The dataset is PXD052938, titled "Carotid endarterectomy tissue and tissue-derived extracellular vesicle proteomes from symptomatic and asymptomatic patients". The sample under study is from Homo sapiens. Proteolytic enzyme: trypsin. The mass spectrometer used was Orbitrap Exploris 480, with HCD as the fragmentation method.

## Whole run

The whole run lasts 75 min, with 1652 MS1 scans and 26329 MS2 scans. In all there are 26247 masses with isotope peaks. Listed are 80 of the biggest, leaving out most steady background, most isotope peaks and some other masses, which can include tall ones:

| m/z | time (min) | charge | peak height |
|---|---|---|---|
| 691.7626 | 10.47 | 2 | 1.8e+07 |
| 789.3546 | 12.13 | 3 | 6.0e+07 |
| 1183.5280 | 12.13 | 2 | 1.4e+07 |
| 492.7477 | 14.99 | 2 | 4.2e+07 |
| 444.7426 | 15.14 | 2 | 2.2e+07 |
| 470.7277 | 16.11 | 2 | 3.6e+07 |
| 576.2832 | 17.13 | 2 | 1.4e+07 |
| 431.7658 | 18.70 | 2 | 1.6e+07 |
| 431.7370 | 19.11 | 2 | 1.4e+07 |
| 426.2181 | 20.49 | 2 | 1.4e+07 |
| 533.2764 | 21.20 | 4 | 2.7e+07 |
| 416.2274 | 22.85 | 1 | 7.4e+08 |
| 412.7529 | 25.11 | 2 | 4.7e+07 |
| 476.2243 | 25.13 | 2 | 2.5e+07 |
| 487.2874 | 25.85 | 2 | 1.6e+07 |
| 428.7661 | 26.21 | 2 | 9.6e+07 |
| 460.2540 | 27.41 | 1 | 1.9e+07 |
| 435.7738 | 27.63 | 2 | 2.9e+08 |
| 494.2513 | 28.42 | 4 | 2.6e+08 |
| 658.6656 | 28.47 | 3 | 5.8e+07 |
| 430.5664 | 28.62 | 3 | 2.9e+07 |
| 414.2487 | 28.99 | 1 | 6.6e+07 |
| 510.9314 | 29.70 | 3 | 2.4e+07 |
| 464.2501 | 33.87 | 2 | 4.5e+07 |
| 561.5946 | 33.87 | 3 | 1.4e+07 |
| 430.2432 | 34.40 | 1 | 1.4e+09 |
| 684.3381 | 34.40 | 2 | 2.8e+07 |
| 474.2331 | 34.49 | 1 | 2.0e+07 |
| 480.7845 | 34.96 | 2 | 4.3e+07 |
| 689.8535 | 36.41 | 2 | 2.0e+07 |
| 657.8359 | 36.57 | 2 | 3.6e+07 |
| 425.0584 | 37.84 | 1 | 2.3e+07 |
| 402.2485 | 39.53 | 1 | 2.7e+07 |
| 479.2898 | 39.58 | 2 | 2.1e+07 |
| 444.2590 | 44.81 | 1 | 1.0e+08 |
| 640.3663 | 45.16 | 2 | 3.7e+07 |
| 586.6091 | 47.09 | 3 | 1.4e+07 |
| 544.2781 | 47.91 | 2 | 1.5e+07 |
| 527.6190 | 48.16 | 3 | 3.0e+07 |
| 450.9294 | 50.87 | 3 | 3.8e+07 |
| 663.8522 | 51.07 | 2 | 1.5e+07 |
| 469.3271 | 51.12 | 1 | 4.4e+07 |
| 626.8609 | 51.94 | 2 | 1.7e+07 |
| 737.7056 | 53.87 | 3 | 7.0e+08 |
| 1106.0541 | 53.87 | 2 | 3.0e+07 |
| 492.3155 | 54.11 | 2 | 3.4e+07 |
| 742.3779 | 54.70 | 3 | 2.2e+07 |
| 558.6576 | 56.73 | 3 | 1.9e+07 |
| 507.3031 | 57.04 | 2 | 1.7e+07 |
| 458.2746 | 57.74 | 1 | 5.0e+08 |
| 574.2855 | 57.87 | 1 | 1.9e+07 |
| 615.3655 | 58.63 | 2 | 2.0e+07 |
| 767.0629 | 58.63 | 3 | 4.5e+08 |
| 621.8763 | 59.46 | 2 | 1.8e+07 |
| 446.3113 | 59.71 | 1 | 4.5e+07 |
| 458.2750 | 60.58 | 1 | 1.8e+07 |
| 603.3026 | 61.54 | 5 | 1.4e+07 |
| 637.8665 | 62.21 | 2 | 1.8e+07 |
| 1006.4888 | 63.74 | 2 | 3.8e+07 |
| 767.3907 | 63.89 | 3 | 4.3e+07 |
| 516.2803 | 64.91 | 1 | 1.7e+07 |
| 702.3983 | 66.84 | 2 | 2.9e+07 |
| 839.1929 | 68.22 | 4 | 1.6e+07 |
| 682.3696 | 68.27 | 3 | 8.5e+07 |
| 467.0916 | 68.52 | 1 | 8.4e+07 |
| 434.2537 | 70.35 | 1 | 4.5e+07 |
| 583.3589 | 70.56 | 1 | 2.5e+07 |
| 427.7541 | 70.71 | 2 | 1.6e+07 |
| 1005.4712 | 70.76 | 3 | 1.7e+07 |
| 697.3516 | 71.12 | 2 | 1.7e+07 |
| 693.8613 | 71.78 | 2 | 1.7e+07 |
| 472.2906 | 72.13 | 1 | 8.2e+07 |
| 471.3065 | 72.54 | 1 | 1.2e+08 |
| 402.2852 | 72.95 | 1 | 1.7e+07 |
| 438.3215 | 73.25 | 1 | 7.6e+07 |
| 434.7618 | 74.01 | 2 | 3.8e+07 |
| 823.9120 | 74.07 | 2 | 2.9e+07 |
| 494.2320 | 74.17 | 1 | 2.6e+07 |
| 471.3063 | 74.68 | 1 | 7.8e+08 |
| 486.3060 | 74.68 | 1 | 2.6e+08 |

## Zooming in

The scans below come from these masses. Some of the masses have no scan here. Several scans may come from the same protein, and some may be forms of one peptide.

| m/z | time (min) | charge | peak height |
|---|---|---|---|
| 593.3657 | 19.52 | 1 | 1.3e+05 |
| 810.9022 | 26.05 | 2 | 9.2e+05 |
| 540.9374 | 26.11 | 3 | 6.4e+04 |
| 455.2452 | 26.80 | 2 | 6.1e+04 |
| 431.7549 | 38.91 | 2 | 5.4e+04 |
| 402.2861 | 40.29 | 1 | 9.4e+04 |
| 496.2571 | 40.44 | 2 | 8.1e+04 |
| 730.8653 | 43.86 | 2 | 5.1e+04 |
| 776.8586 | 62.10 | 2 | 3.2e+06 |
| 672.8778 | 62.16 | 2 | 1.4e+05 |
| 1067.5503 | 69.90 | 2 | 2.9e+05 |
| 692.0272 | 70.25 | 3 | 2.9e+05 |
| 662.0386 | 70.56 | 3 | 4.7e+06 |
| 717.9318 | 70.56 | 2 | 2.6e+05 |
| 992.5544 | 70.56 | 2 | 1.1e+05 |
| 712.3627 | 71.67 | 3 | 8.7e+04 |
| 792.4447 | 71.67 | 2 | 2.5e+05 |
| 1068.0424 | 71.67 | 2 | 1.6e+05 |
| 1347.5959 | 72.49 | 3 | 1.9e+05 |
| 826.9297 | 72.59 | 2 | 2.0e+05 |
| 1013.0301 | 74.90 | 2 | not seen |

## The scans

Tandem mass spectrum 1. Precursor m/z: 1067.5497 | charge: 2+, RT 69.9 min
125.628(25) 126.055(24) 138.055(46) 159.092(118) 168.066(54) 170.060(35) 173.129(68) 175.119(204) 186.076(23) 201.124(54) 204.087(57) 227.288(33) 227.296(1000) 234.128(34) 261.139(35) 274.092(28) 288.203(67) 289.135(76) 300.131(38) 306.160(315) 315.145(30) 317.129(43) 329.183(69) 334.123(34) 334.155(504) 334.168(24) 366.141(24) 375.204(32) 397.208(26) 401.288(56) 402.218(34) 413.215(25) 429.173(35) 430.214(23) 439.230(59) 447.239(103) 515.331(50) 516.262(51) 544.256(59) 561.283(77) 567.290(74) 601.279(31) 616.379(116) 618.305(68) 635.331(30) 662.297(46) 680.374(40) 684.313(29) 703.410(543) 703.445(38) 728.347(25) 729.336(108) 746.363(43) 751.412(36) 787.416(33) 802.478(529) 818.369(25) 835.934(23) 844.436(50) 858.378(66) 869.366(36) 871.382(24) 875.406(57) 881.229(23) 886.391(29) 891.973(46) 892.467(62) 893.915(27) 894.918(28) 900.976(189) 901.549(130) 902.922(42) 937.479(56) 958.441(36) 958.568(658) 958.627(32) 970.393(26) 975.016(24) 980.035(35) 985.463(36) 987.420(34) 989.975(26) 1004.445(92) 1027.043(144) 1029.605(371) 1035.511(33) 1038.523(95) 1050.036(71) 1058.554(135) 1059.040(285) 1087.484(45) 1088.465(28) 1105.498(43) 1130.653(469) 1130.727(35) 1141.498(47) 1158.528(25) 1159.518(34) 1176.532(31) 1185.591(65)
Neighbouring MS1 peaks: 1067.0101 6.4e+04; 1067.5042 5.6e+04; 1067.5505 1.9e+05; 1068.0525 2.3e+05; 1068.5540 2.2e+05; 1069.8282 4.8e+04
Fragment matches:
- 159.092: imm W
- 175.119: y1
- 288.203: y2
- 300.131: int NGQ
- 306.160: a2
- 329.183: int TNL
- 334.155: b2
- 375.204: int FLN
- 401.288: y3
- 413.215: int LNGQ
- 429.173: int NGQE
- 447.239: b3
- 515.331: y4
- 544.256: b4-NH3
- 561.283: b4
- 601.279: b5-NH3
- 616.379: y5
- 618.305: b5
- 703.410: y6
- 728.347: b6-H2O
- 729.336: b6-NH3
- 746.363: b6
- 787.416: y15^2+
- 802.478: y7
- 844.436: y16^2+
- 858.378: b7-NH3
- 875.406: b7
- 891.973: y17-H2O^2+
- 892.467: y17-NH3^2+
- 900.976: y17^2+
- 901.549: y8
- 958.568: y9
- 987.420: b8-NH3
- 1004.445: b8
- 1029.605: y10
- 1058.554: p-H2O^2+
- 1059.040: p-NH3^2+
- 1087.484: b9-H2O
- 1088.465: b9-NH3
- 1105.498: b9
- 1130.653: y11
- 1158.528: b10-H2O
- 1176.532: b10
Shortlist:
#1 WFLNGQEETAGVVSTNLIR | confident

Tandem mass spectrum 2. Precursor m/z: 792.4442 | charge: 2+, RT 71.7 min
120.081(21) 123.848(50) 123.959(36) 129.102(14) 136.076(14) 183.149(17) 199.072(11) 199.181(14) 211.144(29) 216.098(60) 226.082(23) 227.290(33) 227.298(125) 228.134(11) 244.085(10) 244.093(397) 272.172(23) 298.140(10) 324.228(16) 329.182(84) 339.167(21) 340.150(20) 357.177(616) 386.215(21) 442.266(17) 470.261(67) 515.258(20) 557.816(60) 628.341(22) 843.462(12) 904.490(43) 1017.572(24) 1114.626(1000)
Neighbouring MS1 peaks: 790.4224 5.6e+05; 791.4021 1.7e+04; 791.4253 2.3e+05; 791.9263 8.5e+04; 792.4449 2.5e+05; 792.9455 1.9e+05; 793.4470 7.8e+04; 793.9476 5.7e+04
Fragment matches:
- 136.076: imm Y
- 183.149: int IP-CO
- 211.144: int IP
- 216.098: a2
- 226.082: b2-H2O
- 244.093: b2
- 272.172: y2
- 324.228: int LIP
- 329.182: a3
- 339.167: b3-H2O
- 340.150: b3-NH3
- 357.177: b3
- 386.215: y3
- 442.266: a4
- 470.261: b4
- 515.258: y4
- 557.816: y9^2+
- 628.341: y5
- 904.490: y7
- 1017.572: y8
- 1114.626: y9
Shortlist:
#1 NELIPLIYLENPR | confident

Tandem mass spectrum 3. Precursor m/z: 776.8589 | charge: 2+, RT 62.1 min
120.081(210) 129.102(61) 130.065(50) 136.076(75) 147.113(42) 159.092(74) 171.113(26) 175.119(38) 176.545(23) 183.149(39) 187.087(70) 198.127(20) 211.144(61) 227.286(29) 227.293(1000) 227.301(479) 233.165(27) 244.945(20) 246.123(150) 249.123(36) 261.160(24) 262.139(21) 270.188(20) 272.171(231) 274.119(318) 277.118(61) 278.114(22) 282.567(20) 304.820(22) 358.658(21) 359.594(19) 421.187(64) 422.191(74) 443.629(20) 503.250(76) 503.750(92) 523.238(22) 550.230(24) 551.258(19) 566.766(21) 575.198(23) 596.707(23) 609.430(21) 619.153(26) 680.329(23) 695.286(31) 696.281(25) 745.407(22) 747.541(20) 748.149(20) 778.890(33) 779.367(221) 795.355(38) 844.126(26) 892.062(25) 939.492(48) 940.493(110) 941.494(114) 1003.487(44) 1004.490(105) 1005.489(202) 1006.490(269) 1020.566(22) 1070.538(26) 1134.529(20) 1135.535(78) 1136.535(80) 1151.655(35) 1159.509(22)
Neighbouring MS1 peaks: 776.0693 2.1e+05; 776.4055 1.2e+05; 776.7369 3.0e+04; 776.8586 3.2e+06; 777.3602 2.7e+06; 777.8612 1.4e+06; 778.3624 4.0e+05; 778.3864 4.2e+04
Fragment matches:
- 120.081: imm F
- 159.092: imm W
- 175.119: y1
- 246.123: a2
- 274.119: b2
- 421.187: b3
- 550.230: b4
- 566.766: y9^2+
- 939.492: y8-CH4SO
- 1003.487: y8
Shortlist:
#1 SWFEPLVEDM(ox)QR | doubtful

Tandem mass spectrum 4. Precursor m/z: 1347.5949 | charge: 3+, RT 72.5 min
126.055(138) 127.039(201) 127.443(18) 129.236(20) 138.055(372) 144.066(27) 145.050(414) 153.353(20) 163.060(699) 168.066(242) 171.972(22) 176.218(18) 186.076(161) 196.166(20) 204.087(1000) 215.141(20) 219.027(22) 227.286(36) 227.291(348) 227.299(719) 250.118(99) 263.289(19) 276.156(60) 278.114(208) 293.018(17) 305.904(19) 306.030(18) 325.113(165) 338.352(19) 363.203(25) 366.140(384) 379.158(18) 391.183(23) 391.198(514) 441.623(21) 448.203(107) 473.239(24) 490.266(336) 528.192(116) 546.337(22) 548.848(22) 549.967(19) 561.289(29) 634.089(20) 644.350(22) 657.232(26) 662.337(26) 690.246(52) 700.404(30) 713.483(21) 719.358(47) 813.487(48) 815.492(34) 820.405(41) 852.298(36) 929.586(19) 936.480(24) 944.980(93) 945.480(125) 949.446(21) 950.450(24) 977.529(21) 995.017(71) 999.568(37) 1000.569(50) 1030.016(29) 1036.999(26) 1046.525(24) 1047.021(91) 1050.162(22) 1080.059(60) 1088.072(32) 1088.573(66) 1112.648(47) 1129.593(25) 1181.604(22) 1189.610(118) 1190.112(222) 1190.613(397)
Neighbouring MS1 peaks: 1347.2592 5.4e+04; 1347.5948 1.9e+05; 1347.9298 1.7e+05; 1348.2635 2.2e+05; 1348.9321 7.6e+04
Fragment matches:
- 138.055: HexNAc fragment oxonium
- 144.066: HexNAc fragment oxonium
- 168.066: HexNAc-2H2O oxonium
- 186.076: HexNAc-H2O oxonium
- 204.087: HexNAc oxonium
- 215.141: int TI
- 250.118: a2
- 276.156: y2
- 278.114: b2
- 363.203: a3
- 366.140: HexHexNAc oxonium
- 391.183: y3
- 391.198: b3
- 448.203: y4
- 473.239: b4-NH3
- 490.266: b4
- 528.192: Hex2HexNAc oxonium
- 561.289: y5
- 662.337: y6
- 700.404: b6
- 719.358: y7
- 813.487: b7
- 820.405: y8
- 949.446: y9
- 950.450: y9 13C
- 999.568: b8
- 1000.569: b8 13C
- 1088.072: Y0^2+
- 1088.573: Y0^2+ 13C
- 1112.648: b9
- 1189.610: Y1^2+
- 1190.112: Y1^2+ 13C
- 1190.613: Y1^2+ 13C2
Shortlist:
#1 NYIVPILWLN(HexNAc2Hex9)ETGTIGDEK with an M+1 precursor | fairly confident

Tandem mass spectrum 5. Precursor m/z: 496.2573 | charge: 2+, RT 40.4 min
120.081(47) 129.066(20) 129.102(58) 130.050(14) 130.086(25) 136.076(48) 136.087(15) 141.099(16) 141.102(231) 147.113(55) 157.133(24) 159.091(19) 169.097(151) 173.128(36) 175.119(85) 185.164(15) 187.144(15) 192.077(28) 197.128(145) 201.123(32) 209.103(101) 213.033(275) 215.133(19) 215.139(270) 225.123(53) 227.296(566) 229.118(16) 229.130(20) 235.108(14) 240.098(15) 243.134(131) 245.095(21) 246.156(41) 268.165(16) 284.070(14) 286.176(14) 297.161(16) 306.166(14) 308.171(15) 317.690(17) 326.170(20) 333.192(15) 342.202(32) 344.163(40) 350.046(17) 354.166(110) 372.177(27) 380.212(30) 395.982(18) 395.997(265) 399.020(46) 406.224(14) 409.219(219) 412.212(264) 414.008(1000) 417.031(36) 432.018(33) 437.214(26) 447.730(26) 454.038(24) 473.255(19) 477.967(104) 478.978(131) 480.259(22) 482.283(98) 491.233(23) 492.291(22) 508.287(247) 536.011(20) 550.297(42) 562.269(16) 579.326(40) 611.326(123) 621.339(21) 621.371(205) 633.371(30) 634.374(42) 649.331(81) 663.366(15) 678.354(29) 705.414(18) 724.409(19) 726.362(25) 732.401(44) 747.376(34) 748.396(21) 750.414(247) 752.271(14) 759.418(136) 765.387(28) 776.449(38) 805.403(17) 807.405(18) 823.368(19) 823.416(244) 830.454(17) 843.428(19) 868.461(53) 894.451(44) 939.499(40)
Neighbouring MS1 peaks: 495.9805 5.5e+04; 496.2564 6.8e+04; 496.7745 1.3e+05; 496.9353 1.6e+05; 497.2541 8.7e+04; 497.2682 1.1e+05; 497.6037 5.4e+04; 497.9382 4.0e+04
Fragment matches:
- 120.081: imm F
- 129.102: y1-H2O
- 130.086: y1-NH3
- 141.102: a2
- 147.113: y1
- 159.091: imm W
- 169.097: b2
- 333.192: y2
- 380.212: y6-CH4SO^2+
- 412.212: y6^2+
- 447.730: y7^2+
- 480.259: y3
- 579.326: y4
- 726.362: y5
- 759.418: y6-CH4SO
- 823.416: y6
- 830.454: y7-CH4SO
- 894.451: y7
Shortlist:
#1 PAPM(ox)VFWK | confident

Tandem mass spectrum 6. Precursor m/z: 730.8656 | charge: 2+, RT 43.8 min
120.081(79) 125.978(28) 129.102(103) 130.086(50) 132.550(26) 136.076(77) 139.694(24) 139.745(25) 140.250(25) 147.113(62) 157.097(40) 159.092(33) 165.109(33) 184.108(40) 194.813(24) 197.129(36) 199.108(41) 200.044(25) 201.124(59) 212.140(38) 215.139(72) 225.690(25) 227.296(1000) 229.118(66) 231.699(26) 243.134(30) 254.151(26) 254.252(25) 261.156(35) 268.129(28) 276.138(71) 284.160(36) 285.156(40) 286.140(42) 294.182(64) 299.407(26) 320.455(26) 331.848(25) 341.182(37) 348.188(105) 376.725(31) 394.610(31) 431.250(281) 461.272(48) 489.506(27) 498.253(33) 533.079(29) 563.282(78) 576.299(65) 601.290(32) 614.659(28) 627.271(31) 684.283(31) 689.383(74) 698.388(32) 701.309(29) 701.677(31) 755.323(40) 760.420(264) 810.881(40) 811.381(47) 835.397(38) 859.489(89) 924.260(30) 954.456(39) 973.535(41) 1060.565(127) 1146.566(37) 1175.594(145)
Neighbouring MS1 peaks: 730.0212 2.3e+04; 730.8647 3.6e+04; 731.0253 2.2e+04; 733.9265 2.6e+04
Fragment matches:
- 129.102: y1-H2O
- 130.086: y1-NH3
- 147.113: y1
- 261.156: y2
- 268.129: b3-H2O
- 285.156: int NVA
- 286.140: b3
- 348.188: y3
- 461.272: y4
- 576.299: y5
- 684.283: b7-NH3
- 689.383: y6
- 701.309: b7
- 755.323: b8-NH3
- 760.420: y7
- 859.489: y8
- 973.535: y9
- 1060.565: y10
- 1175.594: y11
Shortlist:
#1 GDIDSNVAIDLSNK | confident

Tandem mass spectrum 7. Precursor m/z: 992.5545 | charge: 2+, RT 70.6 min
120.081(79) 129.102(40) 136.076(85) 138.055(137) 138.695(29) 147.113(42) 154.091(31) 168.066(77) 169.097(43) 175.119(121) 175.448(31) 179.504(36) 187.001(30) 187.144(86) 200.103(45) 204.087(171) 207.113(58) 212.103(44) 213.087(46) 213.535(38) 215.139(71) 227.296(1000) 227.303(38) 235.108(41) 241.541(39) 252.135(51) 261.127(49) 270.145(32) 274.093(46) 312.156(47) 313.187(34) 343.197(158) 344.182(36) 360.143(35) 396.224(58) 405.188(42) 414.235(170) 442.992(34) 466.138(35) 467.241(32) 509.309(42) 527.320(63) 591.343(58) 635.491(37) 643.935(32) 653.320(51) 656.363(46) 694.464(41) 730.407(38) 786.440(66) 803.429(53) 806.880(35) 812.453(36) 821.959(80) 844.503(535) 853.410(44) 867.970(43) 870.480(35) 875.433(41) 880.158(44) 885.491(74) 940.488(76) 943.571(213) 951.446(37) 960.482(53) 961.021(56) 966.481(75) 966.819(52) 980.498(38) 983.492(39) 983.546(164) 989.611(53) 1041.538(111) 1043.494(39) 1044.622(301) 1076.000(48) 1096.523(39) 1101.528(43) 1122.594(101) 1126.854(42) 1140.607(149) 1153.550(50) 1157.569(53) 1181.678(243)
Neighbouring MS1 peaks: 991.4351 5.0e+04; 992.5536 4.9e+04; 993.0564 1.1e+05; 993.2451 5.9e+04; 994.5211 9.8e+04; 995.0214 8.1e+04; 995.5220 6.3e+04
Fragment matches:
- 120.081: imm F
- 175.119: y1
- 187.144: a2
- 200.103: int QA
- 215.139: b2
- 313.187: int LQA
- 343.197: b3
- 396.224: b4-H2O
- 414.235: b4
- 509.309: b5-H2O
- 527.320: b5
- 591.343: y10^2+
- 656.363: b6
- 803.429: b7
- 812.453: y14-H2O^2+
- 844.503: y7
- 885.491: y15^2+
- 940.488: b8
- 943.571: y8
- 983.546: p-H2O^2+
- 1041.538: b9
- 1044.622: y9
- 1122.594: b10-H2O
- 1140.607: b10
- 1181.678: y10
Shortlist:
#1 TLQALEFHTVPFQLLAR | confident

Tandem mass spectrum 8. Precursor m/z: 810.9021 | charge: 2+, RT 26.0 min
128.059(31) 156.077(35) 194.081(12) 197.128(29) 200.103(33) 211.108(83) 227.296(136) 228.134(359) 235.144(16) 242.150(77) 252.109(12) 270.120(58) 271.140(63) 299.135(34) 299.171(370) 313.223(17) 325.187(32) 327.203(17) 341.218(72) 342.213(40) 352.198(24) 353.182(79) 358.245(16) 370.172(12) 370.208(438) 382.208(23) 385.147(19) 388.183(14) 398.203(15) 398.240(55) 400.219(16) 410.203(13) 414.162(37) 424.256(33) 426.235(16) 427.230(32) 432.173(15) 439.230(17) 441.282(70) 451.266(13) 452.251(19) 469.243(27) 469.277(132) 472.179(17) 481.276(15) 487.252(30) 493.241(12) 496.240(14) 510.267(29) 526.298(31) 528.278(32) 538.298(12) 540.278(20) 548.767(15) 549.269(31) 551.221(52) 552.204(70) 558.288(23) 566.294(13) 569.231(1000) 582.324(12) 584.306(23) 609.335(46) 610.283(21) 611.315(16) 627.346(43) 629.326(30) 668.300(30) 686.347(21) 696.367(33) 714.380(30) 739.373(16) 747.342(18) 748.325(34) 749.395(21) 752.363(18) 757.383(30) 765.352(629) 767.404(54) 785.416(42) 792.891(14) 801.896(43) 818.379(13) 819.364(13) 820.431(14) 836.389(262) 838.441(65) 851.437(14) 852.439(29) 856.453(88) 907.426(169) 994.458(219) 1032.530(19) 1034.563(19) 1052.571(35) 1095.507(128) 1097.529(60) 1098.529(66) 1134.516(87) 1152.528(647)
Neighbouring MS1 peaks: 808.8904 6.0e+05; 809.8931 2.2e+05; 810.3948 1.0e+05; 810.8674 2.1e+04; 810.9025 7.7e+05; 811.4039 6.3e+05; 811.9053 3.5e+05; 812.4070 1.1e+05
Fragment matches:
- 156.077: y1
- 197.128: int PV
- 200.103: int QA
- 211.108: b2-NH3
- 228.134: b2
- 242.150: int AAV
- 252.109: y2-H2O
- 270.120: y2
- 271.140: int QAA
- 299.171: b3
- 342.213: a4
- 352.198: b4-H2O
- 353.182: b4-NH3
- 370.208: b4
- 385.147: y3
- 414.162: int PSDN
- 441.282: a5
- 451.266: b5-H2O
- 452.251: b5-NH3
- 469.277: b5
- 472.179: y4
- 496.240: int PVPSD
- 526.298: b6
- 551.221: y5-H2O
- 552.204: y5-NH3
- 569.231: y5
- 609.335: b7-H2O
- 610.283: int PVPSDN
- 627.346: b7
- 668.300: y6
- 696.367: b8-H2O
- 714.380: b8
- 747.342: y7-H2O
- 748.325: y7-NH3
- 752.363: y16-H2O^2+
- 765.352: y7
- 767.404: b9-H2O
- 785.416: b9
- 801.896: p-H2O^2+
- 818.379: y8-H2O
- 819.364: y8-NH3
- 836.389: y8
- 838.441: b10-H2O
- 856.453: b10
- 907.426: y9
- 994.458: y10
- 1034.563: b12-H2O
- 1052.571: b12
- 1095.507: y11
- 1134.516: y12-H2O
- 1152.528: y12
Shortlist:
#1 VQAAVGTSAAPVPSDNH | confident

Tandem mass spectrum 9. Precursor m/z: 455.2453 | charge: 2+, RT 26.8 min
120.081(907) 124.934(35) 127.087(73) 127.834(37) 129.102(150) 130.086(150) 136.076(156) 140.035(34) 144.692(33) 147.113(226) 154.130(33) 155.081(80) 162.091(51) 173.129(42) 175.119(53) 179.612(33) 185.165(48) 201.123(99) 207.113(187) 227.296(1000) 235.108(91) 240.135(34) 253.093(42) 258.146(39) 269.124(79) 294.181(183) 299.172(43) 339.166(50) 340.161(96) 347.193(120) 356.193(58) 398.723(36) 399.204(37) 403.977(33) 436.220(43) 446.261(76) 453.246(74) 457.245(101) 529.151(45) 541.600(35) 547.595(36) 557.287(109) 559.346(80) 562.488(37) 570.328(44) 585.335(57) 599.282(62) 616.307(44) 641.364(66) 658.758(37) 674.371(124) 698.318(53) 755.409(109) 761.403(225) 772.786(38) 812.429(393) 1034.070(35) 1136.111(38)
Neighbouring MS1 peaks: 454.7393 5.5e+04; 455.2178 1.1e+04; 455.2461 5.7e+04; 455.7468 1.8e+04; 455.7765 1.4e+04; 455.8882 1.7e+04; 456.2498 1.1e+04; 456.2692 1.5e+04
Fragment matches:
- 120.081: imm F
- 127.087: a2
- 129.102: y1-H2O
- 130.086: y1-NH3
- 136.076: imm Y
- 147.113: y1
- 155.081: b2
- 269.124: b3
- 294.181: y2
- 299.172: int NAL
- 340.161: b4
- 356.193: int GNAL
- 436.220: b5-NH3
- 453.246: b5
- 457.245: y3
- 570.328: y4
- 599.282: b6-NH3
- 616.307: b6
- 641.364: y5
- 755.409: y6
- 812.429: y7
Shortlist:
#1 PGNALYFK | confident

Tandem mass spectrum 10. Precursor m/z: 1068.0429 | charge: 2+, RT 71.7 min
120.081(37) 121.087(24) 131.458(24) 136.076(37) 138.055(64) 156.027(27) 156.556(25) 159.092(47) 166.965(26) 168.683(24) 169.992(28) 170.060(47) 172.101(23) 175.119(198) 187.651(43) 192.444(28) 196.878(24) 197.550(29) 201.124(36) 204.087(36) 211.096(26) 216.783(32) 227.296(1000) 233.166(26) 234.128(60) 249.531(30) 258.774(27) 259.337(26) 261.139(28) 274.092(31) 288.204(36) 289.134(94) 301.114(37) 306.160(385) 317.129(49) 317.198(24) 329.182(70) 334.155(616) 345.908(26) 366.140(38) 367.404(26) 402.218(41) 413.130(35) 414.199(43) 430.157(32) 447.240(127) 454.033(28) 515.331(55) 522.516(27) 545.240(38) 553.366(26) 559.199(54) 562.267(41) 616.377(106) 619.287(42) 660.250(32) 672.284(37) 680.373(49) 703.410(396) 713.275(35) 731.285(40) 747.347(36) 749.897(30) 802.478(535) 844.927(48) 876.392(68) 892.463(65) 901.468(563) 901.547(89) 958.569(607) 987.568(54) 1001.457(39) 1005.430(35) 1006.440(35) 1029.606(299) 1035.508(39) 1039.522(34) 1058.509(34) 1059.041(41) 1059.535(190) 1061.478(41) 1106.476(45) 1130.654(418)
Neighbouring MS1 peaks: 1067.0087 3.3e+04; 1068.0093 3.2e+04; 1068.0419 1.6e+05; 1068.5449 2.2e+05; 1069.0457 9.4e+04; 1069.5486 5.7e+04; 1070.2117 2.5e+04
Against scan 1, the neutral mass is about 0.99 Da heavier. The peaks in common include scan 1's y4, y5, y6, y7, y8, y9, y10 and y11. Moved by the same mass: that scan's b4 to 562.267, b5 to 619.287, b6 to 747.347, b7 to 876.392, b8 to 1005.430.
Fragment matches:
- 120.081: imm F
- 159.092: imm W
- 175.119: y1
- 288.204: y2
- 301.114: int N(deam)GQ
- 306.160: a2
- 329.182: int TNL
- 334.155: b2
- 414.199: int LN(deam)GQ
- 430.157: int N(deam)GQE
- 447.240: b3
- 515.331: y4
- 545.240: b4-NH3
- 562.267: b4
- 616.377: y5
- 619.287: b5
- 703.410: y6
- 747.347: b6
- 749.897: y14-H2O^2+
- 802.478: y7
- 844.927: y16^2+
- 876.392: b7
- 892.463: y17-H2O^2+
- 901.468: y17^2+
- 901.547: y8
- 958.569: y9
- 1005.430: b8
- 1006.440: b8 13C
- 1029.606: y10
- 1059.041: p-H2O^2+
- 1059.535: p-NH3^2+
- 1106.476: b9
- 1130.654: y11
Shortlist:
#1 WFLN(deam)GQEETAGVVSTNLIR | confident

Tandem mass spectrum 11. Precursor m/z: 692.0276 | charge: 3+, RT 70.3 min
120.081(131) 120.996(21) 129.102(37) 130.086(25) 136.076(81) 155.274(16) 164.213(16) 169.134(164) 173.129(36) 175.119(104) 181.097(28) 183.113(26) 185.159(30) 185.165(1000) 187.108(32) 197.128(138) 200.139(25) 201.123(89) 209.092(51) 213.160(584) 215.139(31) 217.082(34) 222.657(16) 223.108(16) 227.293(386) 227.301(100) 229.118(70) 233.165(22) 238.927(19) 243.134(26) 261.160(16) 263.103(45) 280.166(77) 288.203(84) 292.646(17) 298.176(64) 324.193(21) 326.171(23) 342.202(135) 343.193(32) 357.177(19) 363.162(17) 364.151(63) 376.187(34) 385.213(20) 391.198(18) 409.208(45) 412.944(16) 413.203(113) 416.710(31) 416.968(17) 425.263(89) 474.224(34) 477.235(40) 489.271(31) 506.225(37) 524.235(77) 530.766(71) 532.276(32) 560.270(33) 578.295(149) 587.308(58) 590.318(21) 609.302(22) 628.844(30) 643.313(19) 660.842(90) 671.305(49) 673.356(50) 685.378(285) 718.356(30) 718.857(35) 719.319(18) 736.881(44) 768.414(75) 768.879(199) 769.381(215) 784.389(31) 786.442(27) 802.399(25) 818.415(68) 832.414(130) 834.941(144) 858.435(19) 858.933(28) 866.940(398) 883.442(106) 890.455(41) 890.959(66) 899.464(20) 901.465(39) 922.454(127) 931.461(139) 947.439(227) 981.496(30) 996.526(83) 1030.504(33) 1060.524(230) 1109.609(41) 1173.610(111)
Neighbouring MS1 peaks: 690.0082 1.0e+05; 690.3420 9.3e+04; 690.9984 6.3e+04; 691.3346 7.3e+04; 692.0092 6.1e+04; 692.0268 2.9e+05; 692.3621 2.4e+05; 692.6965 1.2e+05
Fragment matches:
- 120.081: imm F
- 136.076: imm Y
- 169.134: int PV-CO
- 173.129: int VT-CO
- 175.119: y1
- 183.113: int VT-H2O
- 185.165: a2
- 197.128: int PV
- 201.123: int VT
- 213.160: b2
- 217.082: int TD
- 229.118: int VE
- 233.165: int FL-CO
- 261.160: int FL
- 263.103: int DF
- 280.166: int PVT-H2O
- 288.203: y2
- 298.176: int PVT
- 324.193: b3-H2O
- 326.171: int VEP
- 342.202: b3
- 343.193: y5^2+
- 364.151: int TDF
- 376.187: int DFL
- 413.203: int PVTD
- 416.710: y6^2+
- 425.263: y3
- 474.224: y7^2+
- 477.235: int TDFL
- 489.271: int DFLL
- 530.766: y8^2+
- 560.270: int PVTDF
- 578.295: y14^3+
- 587.308: y9^2+
- 628.844: y10-CH4SO^2+
- 660.842: y10^2+
- 673.356: int PVTDFL
- 685.378: y5
- 718.356: y11^2+
- 718.857: y11^2+ 13C
- 736.881: y12-CH4SO^2+
- 768.414: y6-CH4SO
- 768.879: y12^2+
- 769.381: y12^2+ 13C
- 818.415: y13^2+
- 832.414: y6
- 834.941: y14-CH4SO^2+
- 858.435: y14-NH3^2+
- 858.933: y14-NH3^2+ 13C
- 866.940: y14^2+
- 883.442: y7-CH4SO
- 899.464: y15-CH4SO^2+
- 901.465: b8
- 922.454: y15-H2O^2+
- 931.461: y15^2+
- 947.439: y7
- 996.526: y8-CH4SO
- 1060.524: y8
- 1109.609: y9-CH4SO
- 1173.610: y9
Shortlist:
#1 LVEPVTDFLLDM(ox)PYHIR | confident

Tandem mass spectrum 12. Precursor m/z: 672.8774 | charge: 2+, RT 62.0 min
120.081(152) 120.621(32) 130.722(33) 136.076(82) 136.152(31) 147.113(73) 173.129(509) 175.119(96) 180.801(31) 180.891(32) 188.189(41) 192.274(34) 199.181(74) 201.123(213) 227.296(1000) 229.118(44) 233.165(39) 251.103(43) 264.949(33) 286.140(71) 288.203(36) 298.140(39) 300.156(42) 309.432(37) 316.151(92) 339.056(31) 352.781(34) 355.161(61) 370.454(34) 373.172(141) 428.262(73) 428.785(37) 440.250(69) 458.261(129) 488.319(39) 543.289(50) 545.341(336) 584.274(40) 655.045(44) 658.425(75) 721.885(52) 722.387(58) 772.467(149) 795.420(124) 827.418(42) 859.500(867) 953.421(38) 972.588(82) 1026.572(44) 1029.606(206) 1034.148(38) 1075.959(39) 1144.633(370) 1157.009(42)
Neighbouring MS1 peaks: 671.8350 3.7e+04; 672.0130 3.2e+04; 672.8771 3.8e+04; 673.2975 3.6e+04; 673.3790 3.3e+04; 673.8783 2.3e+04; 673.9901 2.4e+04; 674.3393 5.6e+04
Fragment matches:
- 173.129: a2
- 175.119: y1
- 201.123: b2
- 229.118: int LD
- 286.140: int LDG
- 288.203: y2
- 298.140: b3-H2O
- 316.151: b3
- 355.161: b4-H2O
- 373.172: b4
- 488.319: y4
- 545.341: y5
- 658.425: y6
- 772.467: y7
- 859.500: y8
- 972.588: y9
- 1029.606: y10
- 1144.633: y11
Shortlist:
#1 SLDGISNIGSIIR | confident

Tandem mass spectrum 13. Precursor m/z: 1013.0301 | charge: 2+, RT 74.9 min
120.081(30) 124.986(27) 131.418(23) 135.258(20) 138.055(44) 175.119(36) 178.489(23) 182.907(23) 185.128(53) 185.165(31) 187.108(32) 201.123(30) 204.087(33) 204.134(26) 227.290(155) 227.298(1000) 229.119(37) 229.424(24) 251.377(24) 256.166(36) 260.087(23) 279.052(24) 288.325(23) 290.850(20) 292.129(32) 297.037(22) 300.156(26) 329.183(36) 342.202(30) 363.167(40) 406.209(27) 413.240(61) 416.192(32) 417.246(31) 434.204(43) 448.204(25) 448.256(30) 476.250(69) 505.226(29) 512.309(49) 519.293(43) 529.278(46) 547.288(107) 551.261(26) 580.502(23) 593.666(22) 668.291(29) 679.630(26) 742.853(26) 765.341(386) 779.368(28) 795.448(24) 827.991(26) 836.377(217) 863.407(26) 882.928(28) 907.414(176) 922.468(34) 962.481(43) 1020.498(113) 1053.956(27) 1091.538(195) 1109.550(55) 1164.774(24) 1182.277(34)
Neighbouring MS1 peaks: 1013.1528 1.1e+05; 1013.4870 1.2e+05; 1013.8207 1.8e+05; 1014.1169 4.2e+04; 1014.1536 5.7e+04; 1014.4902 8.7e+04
Fragment matches:
- 120.081: imm F
- 187.108: y2-NH3
- 201.123: a2
- 204.134: y2
- 229.119: b2
- 342.202: b3
- 413.240: b4
- 417.246: y4
- 512.309: b5
- 863.407: y8
- 962.481: y9
- 1091.538: y10-H2O
- 1109.550: y10
Shortlist:
#1 EVIAVYQLFVETTDVNGK | confident

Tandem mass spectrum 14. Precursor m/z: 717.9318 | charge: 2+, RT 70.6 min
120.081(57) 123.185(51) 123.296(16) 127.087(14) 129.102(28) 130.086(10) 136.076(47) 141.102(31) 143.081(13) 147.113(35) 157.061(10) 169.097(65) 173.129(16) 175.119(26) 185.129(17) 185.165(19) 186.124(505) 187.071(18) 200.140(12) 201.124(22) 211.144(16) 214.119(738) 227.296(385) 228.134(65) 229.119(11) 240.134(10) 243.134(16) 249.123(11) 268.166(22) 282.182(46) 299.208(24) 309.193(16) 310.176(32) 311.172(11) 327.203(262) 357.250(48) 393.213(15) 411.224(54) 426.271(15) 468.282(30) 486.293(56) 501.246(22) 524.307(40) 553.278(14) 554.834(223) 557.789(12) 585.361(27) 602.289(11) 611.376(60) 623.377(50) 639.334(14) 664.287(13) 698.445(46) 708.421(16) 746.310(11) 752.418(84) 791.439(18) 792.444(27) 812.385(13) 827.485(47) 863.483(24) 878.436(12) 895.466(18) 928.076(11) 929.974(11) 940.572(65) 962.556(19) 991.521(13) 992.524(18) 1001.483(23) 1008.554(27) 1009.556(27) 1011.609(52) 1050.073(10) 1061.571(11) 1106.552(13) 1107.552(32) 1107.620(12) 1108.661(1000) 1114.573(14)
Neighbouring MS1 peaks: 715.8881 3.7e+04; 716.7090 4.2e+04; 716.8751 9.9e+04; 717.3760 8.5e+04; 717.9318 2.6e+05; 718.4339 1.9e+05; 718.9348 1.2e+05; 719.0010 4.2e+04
Fragment matches:
- 129.102: y1-H2O
- 130.086: y1-NH3
- 141.102: int PA-CO
- 147.113: y1
- 169.097: int PA
- 185.129: int AL
- 186.124: a2
- 201.124: int VE-CO
- 211.144: int IP
- 214.119: b2
- 229.119: int VE
- 243.134: int LE
- 282.182: int IPA
- 299.208: a3
- 309.193: b3-H2O
- 310.176: b3-NH3
- 327.203: b3
- 357.250: y3
- 411.224: int PALE
- 468.282: y4-H2O
- 486.293: y4
- 524.307: int PALEL
- 554.834: y10^2+
- 585.361: y5
- 611.376: y11^2+
- 623.377: int PALELV
- 698.445: y6
- 827.485: y7
- 940.572: y8
- 1011.609: y9
- 1108.661: y10
Shortlist:
#1 NVIPALELVEPIK | confident

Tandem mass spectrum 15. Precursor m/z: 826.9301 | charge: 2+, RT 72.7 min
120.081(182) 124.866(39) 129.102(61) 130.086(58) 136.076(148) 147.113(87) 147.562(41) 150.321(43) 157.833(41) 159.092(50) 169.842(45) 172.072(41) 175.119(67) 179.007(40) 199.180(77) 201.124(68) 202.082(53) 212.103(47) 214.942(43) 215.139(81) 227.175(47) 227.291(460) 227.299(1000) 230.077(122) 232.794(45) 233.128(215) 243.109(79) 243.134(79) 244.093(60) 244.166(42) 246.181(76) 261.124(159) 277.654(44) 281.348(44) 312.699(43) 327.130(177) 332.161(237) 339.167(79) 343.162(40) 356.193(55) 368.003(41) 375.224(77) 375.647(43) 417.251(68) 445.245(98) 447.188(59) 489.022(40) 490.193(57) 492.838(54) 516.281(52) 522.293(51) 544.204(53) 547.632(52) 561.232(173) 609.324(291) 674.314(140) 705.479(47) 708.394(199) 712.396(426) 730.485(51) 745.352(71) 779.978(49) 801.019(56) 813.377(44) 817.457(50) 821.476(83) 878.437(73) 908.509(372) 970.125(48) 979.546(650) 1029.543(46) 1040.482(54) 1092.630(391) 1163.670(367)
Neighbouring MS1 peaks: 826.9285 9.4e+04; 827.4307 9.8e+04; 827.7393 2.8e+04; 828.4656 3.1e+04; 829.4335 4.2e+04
Fragment matches:
- 120.081: imm F
- 129.102: y1-H2O
- 130.086: y1-NH3
- 136.076: imm Y
- 147.113: y1
- 201.124: int SL
- 202.082: a2
- 230.077: b2
- 233.128: int PY-CO
- 246.181: y2
- 261.124: int PY
- 327.130: b3
- 332.161: int PYA
- 375.224: y3
- 445.245: int PYAL
- 447.188: int DPYA
- 490.193: b4
- 516.281: int PYALA
- 522.293: y4
- 544.204: b5-NH3
- 561.232: b5
- 609.324: y5
- 674.314: b6
- 708.394: y6
- 712.396: y13^2+
- 745.352: b7
- 821.476: y7
- 908.509: y8
- 979.546: y9
- 1092.630: y10
- 1163.670: y11
Shortlist:
#1 NDPYALASLVSFEVK | confident

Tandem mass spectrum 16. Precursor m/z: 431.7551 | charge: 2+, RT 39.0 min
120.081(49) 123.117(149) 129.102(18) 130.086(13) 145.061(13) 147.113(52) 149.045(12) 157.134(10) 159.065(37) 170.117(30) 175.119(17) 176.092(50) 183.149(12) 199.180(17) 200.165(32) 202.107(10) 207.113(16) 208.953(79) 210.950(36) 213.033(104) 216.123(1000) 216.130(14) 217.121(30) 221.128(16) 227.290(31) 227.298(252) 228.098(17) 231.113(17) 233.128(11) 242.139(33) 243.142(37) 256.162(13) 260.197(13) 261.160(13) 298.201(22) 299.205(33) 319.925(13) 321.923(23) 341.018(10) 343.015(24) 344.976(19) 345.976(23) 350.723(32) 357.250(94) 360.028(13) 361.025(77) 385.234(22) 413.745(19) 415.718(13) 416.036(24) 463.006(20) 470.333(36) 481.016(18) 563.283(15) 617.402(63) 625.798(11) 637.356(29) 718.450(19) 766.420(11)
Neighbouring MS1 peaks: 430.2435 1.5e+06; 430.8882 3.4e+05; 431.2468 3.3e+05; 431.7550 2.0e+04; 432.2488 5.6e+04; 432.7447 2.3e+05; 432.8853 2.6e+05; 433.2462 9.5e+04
Fragment matches:
- 120.081: imm F
- 129.102: y1-H2O
- 130.086: y1-NH3
- 145.061: b2
- 147.113: y1
- 228.098: b3-H2O
- 260.197: y2
- 350.723: y6-H2O^2+
- 357.250: y3
- 470.333: y4
- 617.402: y5
- 718.450: y6
Shortlist:
#1 GSTFLPLK | fairly confident

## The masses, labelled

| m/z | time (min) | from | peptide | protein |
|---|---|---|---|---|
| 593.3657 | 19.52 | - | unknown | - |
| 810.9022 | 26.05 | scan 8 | VQAAVGTSAAPVPSDNH | APOE |
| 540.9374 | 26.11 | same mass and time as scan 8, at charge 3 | VQAAVGTSAAPVPSDNH | APOE |
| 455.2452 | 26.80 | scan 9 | PGNALYFK | SGCD |
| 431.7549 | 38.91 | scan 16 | GSTFLPLK | PDGFRB |
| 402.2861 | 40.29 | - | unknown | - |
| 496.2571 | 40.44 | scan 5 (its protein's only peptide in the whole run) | PAPM(ox)VFWK | CD200 (rests on one peptide) |
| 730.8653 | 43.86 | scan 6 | GDIDSNVAIDLSNK | PLA2G7 |
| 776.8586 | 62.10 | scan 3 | SWFEPLVEDM(ox)QR (only a guess) | APOE, if the peptide is right |
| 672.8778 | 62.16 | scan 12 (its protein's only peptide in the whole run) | SLDGISNIGSIIR | PLSCR4 (rests on one peptide) |
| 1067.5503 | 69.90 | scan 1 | WFLNGQEETAGVVSTNLIR | HLA-DPB1 |
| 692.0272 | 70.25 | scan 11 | LVEPVTDFLLDM(ox)PYHIR | PDGFRB |
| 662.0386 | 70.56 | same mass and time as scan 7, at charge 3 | TLQALEFHTVPFQLLAR | LGALS3BP |
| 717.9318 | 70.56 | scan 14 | NVIPALELVEPIK | PSAP |
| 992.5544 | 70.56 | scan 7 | TLQALEFHTVPFQLLAR | LGALS3BP |
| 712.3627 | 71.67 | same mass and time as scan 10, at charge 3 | WFLN(deam)GQEETAGVVSTNLIR | HLA-DPB1 |
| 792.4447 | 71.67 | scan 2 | NELIPLIYLENPR | PZP |
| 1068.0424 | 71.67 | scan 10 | WFLN(deam)GQEETAGVVSTNLIR | HLA-DPB1 |
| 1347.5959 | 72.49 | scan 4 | NYIVPILWLN(HexNAc2Hex9)ETGTIGDEK with an M+1 precursor | CD36 |
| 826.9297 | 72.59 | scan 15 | NDPYALASLVSFEVK | ITGA8 |
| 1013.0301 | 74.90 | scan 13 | EVIAVYQLFVETTDVNGK | CDH13 |

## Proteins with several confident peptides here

- Scans 11 and 16: 2 peptides of Platelet-derived growth factor receptor beta (PDGFRB, P09619). These scans cover residues 257-273 and 861-868 of its 1106 residues.